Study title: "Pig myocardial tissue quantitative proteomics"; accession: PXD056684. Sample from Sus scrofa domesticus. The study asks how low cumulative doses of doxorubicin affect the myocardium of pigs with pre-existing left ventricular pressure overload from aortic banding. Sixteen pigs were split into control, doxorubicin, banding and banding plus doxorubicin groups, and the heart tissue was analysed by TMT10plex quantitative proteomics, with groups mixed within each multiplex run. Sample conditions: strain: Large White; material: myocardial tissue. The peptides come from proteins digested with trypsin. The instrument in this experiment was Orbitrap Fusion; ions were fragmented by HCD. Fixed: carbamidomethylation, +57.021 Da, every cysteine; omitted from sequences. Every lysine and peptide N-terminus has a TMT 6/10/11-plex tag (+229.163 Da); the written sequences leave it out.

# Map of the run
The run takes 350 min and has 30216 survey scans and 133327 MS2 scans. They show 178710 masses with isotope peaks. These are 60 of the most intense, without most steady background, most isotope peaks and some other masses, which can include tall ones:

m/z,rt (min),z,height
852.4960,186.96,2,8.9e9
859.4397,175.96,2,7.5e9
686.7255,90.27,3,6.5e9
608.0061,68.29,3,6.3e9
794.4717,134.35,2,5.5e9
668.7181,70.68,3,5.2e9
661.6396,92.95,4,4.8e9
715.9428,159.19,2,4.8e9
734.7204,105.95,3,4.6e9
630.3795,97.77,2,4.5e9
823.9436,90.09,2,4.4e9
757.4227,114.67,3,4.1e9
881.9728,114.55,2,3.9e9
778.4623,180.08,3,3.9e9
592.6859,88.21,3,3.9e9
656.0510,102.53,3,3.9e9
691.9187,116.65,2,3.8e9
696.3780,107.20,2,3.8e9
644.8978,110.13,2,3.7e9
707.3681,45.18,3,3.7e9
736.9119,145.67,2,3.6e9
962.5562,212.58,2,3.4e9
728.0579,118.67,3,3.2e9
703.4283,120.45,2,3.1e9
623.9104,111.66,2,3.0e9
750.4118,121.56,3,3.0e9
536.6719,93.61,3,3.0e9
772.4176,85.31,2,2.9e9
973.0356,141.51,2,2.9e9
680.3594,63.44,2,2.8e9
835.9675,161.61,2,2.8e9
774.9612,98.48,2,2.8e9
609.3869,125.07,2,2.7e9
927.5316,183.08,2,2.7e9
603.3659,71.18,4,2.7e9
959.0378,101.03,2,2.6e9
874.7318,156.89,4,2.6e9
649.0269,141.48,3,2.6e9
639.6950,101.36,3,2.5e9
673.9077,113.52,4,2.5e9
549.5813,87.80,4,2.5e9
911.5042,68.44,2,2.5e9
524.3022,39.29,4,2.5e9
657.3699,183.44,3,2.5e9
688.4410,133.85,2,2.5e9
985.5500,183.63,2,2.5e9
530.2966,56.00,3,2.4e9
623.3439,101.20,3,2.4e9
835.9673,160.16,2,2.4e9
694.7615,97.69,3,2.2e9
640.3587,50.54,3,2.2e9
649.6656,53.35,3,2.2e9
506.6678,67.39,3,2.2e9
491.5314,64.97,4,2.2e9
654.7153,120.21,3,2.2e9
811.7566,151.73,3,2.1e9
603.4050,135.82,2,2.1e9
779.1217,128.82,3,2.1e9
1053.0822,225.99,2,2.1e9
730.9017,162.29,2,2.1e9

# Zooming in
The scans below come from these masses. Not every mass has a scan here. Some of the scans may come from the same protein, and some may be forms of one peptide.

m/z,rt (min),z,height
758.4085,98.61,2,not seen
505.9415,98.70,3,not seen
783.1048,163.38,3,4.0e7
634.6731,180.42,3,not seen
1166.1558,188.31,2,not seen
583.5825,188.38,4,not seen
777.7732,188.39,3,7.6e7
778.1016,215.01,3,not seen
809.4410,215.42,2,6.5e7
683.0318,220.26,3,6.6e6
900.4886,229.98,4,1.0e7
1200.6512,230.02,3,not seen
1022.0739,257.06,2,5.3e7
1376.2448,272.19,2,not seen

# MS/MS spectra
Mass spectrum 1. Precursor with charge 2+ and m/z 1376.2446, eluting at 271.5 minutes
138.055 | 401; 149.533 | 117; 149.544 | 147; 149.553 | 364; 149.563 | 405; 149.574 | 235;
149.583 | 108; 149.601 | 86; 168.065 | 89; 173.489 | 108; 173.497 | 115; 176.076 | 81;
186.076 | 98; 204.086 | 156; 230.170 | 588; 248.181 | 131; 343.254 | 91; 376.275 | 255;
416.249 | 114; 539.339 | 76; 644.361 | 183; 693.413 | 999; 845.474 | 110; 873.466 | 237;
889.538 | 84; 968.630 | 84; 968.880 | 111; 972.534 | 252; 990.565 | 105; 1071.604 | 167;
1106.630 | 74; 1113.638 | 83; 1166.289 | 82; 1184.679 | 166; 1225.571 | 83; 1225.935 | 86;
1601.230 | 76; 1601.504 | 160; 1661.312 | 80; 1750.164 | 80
Putative IDs:
- WLDTQVVLAMPYDTPVPGYK: 99%
From: Alpha-1,4 glucan phosphorylase (A0A8D0MYY3)
Labelled peaks: y4 at 693.41, intact tag at 230.17, y1 at 376.28, b6 at 972.53, b5 at 873.47, b3 at 644.36, b7 at 1071.60, b8 at 1184.68, b1 at 416.25, a5 at 845.47, y6 at 889.54, y2 at 539.34

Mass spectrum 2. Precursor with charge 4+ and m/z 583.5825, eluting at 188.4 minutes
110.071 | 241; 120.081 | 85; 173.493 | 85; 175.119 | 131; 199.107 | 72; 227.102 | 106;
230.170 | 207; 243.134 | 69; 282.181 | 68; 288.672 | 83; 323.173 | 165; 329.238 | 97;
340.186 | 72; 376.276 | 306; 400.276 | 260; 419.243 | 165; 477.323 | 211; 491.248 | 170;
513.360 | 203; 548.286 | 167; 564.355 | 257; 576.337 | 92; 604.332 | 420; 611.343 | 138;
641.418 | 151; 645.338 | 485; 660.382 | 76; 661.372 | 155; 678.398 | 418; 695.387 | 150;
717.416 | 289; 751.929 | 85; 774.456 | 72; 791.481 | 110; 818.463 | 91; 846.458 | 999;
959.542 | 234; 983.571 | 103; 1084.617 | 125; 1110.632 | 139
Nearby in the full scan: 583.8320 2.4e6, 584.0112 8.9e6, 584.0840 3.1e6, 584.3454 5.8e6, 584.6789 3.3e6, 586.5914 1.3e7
Putative IDs:
- VAIQLNDTHPALAIPELMR: 99%
From: Alpha-1,4 glucan phosphorylase (A0A8D0MYY3)
Labelled peaks: y5 at 645.34, b2 at 400.28, imm(H) at 110.07, intact tag at 230.17, b3 at 513.36, y4 at 548.29, y5 2+ at 323.17, y3 at 419.24, b4 at 641.42, b11 2+ at 695.39, y10 at 1110.63, b9 2+ at 611.34, y1 at 175.12, b8 at 1084.62, b7 at 983.57, b1 at 329.24, b12 2+ at 751.93, internal IPE at 340.19, internal PAL at 282.18
Probably co-isolated: TCILEILNSTK, charge 3, m/z 584.01; its peaks: y1 at 376.28, y2 at 477.32, b2 at 491.25, y3 at 564.36, b3 at 604.33, y4 at 678.40, b4 at 717.42, y5 at 791.48, b5 at 846.46, b6 at 959.54

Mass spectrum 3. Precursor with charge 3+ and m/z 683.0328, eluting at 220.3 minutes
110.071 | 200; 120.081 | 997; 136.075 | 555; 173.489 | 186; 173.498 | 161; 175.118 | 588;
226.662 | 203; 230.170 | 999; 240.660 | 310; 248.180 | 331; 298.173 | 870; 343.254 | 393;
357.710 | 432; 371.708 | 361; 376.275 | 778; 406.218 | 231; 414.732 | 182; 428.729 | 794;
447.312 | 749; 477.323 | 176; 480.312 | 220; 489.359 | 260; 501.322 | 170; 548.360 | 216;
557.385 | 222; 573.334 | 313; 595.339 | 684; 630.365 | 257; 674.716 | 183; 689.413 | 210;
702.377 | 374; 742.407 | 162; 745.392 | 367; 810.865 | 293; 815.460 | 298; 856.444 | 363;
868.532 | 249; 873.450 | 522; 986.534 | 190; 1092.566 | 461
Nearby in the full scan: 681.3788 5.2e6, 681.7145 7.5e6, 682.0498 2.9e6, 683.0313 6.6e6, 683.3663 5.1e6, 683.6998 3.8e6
Putative IDs:
- LHDFNVGGYIEAVLDR: 99%
From: Alpha-1,4 glucan phosphorylase (A0A8D0MYY3)
Labelled peaks: intact tag at 230.17, imm(F) at 120.08, b3 2+ at 298.17, b5 2+ at 428.73, b3 at 595.34, y1 at 175.12, imm(Y) at 136.08, y10 at 1092.57, b1 at 343.25, y6 at 702.38, b5 at 856.44, b4 2+ at 371.71, y5 at 573.33, b2 2+ at 240.66, y7 at 815.46, b2 at 480.31, imm(H) at 110.07, b4 at 742.41

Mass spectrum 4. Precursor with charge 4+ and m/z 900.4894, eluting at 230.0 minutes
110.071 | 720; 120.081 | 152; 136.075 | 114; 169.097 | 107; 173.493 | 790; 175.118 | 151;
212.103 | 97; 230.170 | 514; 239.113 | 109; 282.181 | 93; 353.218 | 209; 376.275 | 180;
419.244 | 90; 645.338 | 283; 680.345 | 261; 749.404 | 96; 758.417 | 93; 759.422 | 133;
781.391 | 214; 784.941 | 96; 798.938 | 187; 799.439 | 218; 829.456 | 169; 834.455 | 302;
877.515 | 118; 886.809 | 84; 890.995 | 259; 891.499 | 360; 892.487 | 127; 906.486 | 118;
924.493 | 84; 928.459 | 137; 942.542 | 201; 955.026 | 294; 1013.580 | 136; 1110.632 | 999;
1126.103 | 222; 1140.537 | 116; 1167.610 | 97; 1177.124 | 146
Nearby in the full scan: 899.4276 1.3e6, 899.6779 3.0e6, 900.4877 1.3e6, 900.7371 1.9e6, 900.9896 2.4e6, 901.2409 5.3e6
Compared with scan 2, this peptide measures about 1267.63 Da heavier. Shared peaks include that scan's y1, y3, y5 and y10.
Putative IDs:
- TSFDTFPDKVAIQLNDTHPALAIPELMR: 99%
From: Alpha-1,4 glucan phosphorylase (A0A8D0MYY3)
Labelled peaks: y10 at 1110.63, imm(H) at 110.07, intact tag at 230.17, b12 2+ isotope at 891.50, b11 2+ at 834.46, b13 2+ at 955.03, y5 at 645.34, b4 at 680.35, b12 2+ at 891.00, b16 2+ at 1126.10, b10 2+ isotope at 799.44, b5 at 781.39, internal PALA at 353.22, y8 at 942.54, b10 2+ at 798.94, y7 at 829.46, imm(F) at 120.08, y1 at 175.12, b6 at 928.46, y9 at 1013.58, b8 at 1140.54, internal TH at 239.11, internal PA at 169.10, b17-H2O 2+ at 1167.61, b9 2+ at 749.40, internal PAL at 282.18, y6 at 758.42, y3 at 419.24

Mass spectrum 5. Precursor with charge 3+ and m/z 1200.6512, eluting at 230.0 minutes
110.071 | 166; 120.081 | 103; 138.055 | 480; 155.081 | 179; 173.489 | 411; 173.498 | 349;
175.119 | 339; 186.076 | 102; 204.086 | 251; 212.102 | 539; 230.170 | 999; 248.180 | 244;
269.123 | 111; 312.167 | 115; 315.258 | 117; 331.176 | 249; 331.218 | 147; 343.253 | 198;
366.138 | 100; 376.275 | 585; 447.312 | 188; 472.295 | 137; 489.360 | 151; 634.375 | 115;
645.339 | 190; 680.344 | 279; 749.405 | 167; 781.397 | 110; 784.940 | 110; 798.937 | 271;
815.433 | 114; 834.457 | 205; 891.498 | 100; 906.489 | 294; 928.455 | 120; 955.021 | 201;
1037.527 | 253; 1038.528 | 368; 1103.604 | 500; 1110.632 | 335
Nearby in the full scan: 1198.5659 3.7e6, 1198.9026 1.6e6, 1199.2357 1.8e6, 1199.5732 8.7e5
Putative IDs:
- TSFDTFPDKVAIQLNDTHPALAIPELMR with an M+1 precursor: 90%
From: Alpha-1,4 glucan phosphorylase (A0A8D0MYY3)
Labelled peaks: intact tag at 230.17, y1 at 175.12, y10 at 1110.63, b4 at 680.34, b10 2+ at 798.94, b11 2+ at 834.46, b13 2+ at 955.02, y5 at 645.34, b9 2+ at 749.41, imm(H) at 110.07, b1 at 331.22, b6 at 928.46, b5 at 781.40, imm(F) at 120.08

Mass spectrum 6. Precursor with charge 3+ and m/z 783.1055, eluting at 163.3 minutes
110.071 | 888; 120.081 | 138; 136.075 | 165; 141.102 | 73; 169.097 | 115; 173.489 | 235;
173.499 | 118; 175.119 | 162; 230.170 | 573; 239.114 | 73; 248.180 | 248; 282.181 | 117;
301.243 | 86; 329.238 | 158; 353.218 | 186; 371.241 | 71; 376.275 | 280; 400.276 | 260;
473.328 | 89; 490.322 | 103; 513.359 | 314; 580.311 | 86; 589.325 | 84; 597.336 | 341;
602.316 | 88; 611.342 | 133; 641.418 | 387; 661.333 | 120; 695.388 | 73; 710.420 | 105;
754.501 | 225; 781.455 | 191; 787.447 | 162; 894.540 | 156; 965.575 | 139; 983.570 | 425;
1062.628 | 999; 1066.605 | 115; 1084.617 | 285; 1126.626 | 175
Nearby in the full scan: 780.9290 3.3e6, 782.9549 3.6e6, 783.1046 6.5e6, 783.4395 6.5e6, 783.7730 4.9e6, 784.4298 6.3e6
Relative to scan 2, the neutral mass is about 15.99 Da heavier. Recurring here: scan 2's b2, b3, b4, b7, b8, b9 2+, b11 2+ and y1. Moved by the same mass: scan 2's y5 to 661.33, y10 to 1126.63.
Putative IDs:
- VAIQLNDTHPALAIPELM[Oxidation]R: 99%
From: Alpha-1,4 glucan phosphorylase (A0A8D0MYY3)
Labelled peaks: y10-CH4SO at 1062.63, imm(H) at 110.07, intact tag at 230.17, b7 at 983.57, b4 at 641.42, y5-CH4SO at 597.34, b3 at 513.36, b8 at 1084.62, b2 at 400.28, b5 at 754.50, y7-CH4SO at 781.46, internal PALA at 353.22, y10 at 1126.63, b13 2+ at 787.45, y1 at 175.12, b1 at 329.24, y8-CH4SO at 894.54, y9-CH4SO at 965.58, b9 2+ at 611.34, y5 at 661.33, internal PAL at 282.18, b8-H2O at 1066.61, internal PA at 169.10, y6-CH4SO at 710.42, a1 at 301.24, internal PA-CO at 141.10, internal TH at 239.11, b11 2+ at 695.39, y3-CH4SO at 371.24

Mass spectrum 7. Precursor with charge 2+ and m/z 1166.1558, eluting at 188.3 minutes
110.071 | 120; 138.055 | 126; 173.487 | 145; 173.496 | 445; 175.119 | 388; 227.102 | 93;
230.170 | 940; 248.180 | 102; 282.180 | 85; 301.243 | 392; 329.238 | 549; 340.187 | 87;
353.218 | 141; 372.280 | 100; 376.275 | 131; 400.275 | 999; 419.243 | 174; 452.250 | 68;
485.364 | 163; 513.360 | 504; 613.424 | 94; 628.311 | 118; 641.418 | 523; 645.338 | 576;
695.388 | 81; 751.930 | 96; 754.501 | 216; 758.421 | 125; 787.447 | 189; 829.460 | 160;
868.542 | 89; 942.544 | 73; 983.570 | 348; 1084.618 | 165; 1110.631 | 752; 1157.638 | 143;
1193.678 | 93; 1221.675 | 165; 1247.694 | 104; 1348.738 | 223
The same neutral mass as scan 2, at another charge and at about the same time. The peaks in common include that scan's b7, b8, b11 2+, b12 2+, y1, y3, y5 and y10.
Putative IDs:
- VAIQLNDTHPALAIPELMR: 99%
From: Alpha-1,4 glucan phosphorylase (A0A8D0MYY3)
Labelled peaks: b2 at 400.28, intact tag at 230.17, y10 at 1110.63, y5 at 645.34, b1 at 329.24, b4 at 641.42, b3 at 513.36, a1 at 301.24, y1 at 175.12, b7 at 983.57, y12 at 1348.74, b5 at 754.50, b13 2+ at 787.45, y3 at 419.24, b8 at 1084.62, b9 at 1221.68, a3 at 485.36, y7 at 829.46, p-NH3 2+ at 1157.64, internal PALA at 353.22, y6 at 758.42, imm(H) at 110.07, y5-NH3 at 628.31, y11 at 1247.69, a2 at 372.28, b12 2+ at 751.93, a4 at 613.42, a9 at 1193.68, internal PE at 227.10, b6 at 868.54, internal IPE at 340.19, internal PAL at 282.18, b11 2+ at 695.39, y8 at 942.54

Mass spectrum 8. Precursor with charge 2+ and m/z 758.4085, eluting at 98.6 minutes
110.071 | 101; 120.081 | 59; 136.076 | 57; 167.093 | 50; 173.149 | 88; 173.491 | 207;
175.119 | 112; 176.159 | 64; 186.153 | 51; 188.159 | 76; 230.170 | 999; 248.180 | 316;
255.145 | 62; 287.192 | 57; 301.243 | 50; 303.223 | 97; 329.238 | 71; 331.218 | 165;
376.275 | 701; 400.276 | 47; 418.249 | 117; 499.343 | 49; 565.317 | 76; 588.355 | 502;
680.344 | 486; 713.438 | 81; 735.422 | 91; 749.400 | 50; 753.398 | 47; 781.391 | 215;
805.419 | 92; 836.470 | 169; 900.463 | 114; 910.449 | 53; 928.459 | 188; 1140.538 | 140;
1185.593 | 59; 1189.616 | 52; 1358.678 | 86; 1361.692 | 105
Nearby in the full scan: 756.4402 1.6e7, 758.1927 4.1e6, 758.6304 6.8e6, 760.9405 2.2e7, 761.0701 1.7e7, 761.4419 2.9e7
Against scan 4, the neutral mass is about 2083.13 Da lighter. Shared peaks include that scan's b4, b5, b6 and b8.
Putative IDs:
- TSFDTFPDK: 99%
From: Alpha-1,4 glucan phosphorylase (A0A8D0MYY3)
Labelled peaks: intact tag at 230.17, y1 at 376.28, y3 at 588.36, b4 at 680.34, b5 at 781.39, b6 at 928.46, y5 at 836.47, b1 at 331.22, b8 at 1140.54, b2 at 418.25, a6 at 900.46, a1 at 303.22, y4 at 735.42, b3 at 565.32, imm(F) at 120.08, y8 at 1185.59, b6-H2O at 910.45, p-H2O 2+ at 749.40, a5 at 753.40

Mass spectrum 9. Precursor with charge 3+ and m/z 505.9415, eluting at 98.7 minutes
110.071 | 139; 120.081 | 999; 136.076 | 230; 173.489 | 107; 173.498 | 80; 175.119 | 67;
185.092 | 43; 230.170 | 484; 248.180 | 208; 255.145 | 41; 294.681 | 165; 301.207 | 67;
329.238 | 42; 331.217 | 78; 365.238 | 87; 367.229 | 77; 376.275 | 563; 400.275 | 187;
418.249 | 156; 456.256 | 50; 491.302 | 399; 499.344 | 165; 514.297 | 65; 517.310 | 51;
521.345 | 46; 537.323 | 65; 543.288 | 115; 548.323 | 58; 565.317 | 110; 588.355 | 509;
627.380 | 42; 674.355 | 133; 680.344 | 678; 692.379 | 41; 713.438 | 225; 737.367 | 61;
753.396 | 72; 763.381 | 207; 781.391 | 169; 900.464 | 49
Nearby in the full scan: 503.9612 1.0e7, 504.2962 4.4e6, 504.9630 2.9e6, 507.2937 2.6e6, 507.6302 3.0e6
The same neutral mass as scan 8, in a different charge state and at about the same time. Recurring here: scan 8's b1, b2, b3, b4, b5, y1 and y3.
Putative IDs:
- TSFDTFPDK: 99%
From: Alpha-1,4 glucan phosphorylase (A0A8D0MYY3)
Labelled peaks: imm(F) at 120.08, b4 at 680.34, y1 at 376.28, y3 at 588.36, intact tag at 230.17, y2 at 491.30, b5-H2O at 763.38, b5 at 781.39, y3 2+ at 294.68, b2 at 418.25, b3 at 565.32, b1 at 331.22, a5 at 753.40, a3 at 537.32

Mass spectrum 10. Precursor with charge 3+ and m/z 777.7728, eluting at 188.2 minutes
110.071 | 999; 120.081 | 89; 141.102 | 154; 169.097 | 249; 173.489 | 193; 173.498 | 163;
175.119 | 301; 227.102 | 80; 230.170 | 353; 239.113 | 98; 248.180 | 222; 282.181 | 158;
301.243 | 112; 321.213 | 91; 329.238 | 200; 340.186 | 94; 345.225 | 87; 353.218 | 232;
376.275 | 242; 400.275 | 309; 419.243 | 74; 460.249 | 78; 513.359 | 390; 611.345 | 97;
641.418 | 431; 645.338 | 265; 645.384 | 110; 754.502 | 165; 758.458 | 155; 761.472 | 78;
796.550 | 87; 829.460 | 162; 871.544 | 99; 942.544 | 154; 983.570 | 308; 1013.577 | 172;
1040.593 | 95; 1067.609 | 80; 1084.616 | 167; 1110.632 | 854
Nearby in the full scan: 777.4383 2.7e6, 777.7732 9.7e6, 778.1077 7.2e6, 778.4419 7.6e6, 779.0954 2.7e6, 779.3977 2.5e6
Same neutral mass as scan 7, in a different charge state and at about the same time. The peaks in common include that scan's b7, b8, y1, y3, y5, y7, y8 and y10.
Putative IDs:
- VAIQLNDTHPALAIPELMR: 99%
From: Alpha-1,4 glucan phosphorylase (A0A8D0MYY3)
Labelled peaks: imm(H) at 110.07, y10 at 1110.63, b4 at 641.42, b3 at 513.36, intact tag at 230.17, b2 at 400.28, b7 at 983.57, y1 at 175.12, y5 at 645.34, internal PA at 169.10, internal PALA at 353.22, b1 at 329.24, y9 at 1013.58, b8 at 1084.62, b5 at 754.50, y7 at 829.46, internal PAL at 282.18, internal PA-CO at 141.10, y8 at 942.54, a1 at 301.24, internal TH at 239.11, b9 2+ at 611.35, internal IPE at 340.19, internal PE at 227.10, y3 at 419.24

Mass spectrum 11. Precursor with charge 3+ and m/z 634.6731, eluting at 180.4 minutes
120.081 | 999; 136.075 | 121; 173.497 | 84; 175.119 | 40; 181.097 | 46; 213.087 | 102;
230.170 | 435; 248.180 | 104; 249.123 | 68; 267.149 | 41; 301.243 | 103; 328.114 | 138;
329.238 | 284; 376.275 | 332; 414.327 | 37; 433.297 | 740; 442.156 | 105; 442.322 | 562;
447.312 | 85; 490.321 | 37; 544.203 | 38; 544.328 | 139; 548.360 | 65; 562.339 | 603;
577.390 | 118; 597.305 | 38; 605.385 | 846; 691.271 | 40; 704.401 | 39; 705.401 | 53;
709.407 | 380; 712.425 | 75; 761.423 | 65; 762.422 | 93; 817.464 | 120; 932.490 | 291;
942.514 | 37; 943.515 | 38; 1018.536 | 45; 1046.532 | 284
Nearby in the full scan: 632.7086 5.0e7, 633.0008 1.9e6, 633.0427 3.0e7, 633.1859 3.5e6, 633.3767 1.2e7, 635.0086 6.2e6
Putative IDs:
- VLYPN[Deamidated]DNFFEGK: 98%
From: Alpha-1,4 glucan phosphorylase (A0A8D0MYY3)
Labelled peaks: imm(F) at 120.08, b3 at 605.39, y2 at 433.30, y3 at 562.34, b2 at 442.32, intact tag at 230.17, y4 at 709.41, y1 at 376.28, b6 at 932.49, b1 at 329.24, b7 at 1046.53, y3-H2O at 544.33, internal PN[Deamidated]D at 328.11, imm(Y) at 136.08, b5 at 817.46, a3 at 577.39, internal PN[Deamidated]DN at 442.16, a1 at 301.24, internal PN[Deamidated] at 213.09, a7 at 1018.54, a2 at 414.33

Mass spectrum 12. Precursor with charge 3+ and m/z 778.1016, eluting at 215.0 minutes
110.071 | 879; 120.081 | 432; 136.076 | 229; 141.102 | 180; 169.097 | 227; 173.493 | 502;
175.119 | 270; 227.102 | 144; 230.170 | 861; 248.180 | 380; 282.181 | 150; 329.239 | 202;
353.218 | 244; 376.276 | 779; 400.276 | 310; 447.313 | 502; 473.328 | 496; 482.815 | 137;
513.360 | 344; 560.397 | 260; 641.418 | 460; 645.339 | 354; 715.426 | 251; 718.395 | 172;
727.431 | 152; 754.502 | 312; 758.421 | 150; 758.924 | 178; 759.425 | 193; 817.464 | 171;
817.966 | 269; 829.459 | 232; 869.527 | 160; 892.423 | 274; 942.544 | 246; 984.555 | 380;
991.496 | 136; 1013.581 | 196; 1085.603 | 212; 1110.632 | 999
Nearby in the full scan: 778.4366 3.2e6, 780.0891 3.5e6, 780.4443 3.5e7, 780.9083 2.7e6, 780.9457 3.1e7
Against scan 2, this peptide measures about 0.98 Da heavier. Shared peaks include scan 2's b1, b2, b3, b4, y1, y5 and y10. Moved by the same mass: that scan's b7 to 984.56, b8 to 1085.60.
Putative IDs:
- VAIQLN[Deamidated]DTHPALAIPELMR: 99%
From: Alpha-1,4 glucan phosphorylase (A0A8D0MYY3)
Labelled peaks: y10 at 1110.63, imm(H) at 110.07, intact tag at 230.17, b4 at 641.42, b7 at 984.56, y5 at 645.34, b3 at 513.36, b5 at 754.50, b2 at 400.28, y1 at 175.12, y8 at 942.54, internal PALA at 353.22, y7 at 829.46, internal PA at 169.10, b8 at 1085.60, b1 at 329.24, y9 at 1013.58, internal PA-CO at 141.10, b6 at 869.53, y6 at 758.42, internal PAL at 282.18, internal PE at 227.10

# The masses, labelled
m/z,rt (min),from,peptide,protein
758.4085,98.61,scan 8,TSFDTFPDK,"Alpha-1,4 glucan phosphorylase (A0A8D0MYY3)"
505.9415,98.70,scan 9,TSFDTFPDK,"Alpha-1,4 glucan phosphorylase (A0A8D0MYY3)"
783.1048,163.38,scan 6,VAIQLNDTHPALAIPELM[Oxidation]R,"Alpha-1,4 glucan phosphorylase (A0A8D0MYY3)"
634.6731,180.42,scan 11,VLYPN[Deamidated]DNFFEGK,"Alpha-1,4 glucan phosphorylase (A0A8D0MYY3)"
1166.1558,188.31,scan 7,VAIQLNDTHPALAIPELMR,"Alpha-1,4 glucan phosphorylase (A0A8D0MYY3)"
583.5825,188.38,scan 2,VAIQLNDTHPALAIPELMR,"Alpha-1,4 glucan phosphorylase (A0A8D0MYY3)"
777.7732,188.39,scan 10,VAIQLNDTHPALAIPELMR,"Alpha-1,4 glucan phosphorylase (A0A8D0MYY3)"
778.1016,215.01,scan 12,VAIQLN[Deamidated]DTHPALAIPELMR,"Alpha-1,4 glucan phosphorylase (A0A8D0MYY3)"
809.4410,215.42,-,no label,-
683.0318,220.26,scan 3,LHDFNVGGYIEAVLDR,"Alpha-1,4 glucan phosphorylase (A0A8D0MYY3)"
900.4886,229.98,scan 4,TSFDTFPDKVAIQLNDTHPALAIPELMR,"Alpha-1,4 glucan phosphorylase (A0A8D0MYY3)"
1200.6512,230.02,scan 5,TSFDTFPDKVAIQLNDTHPALAIPELMR with an M+1 precursor,"Alpha-1,4 glucan phosphorylase (A0A8D0MYY3)"
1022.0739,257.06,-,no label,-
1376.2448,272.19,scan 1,WLDTQVVLAMPYDTPVPGYK,"Alpha-1,4 glucan phosphorylase (A0A8D0MYY3)"

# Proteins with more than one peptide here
- Scans 1, 2, 3, 4, 5, 6, 7, 8, 9, 10, 11 and 12: 6 peptides of Alpha-1,4 glucan phosphorylase (A0A8D0MYY3). These scans cover residues 182-201, 221-236, 245-256 and 291-318 of its 809 residues.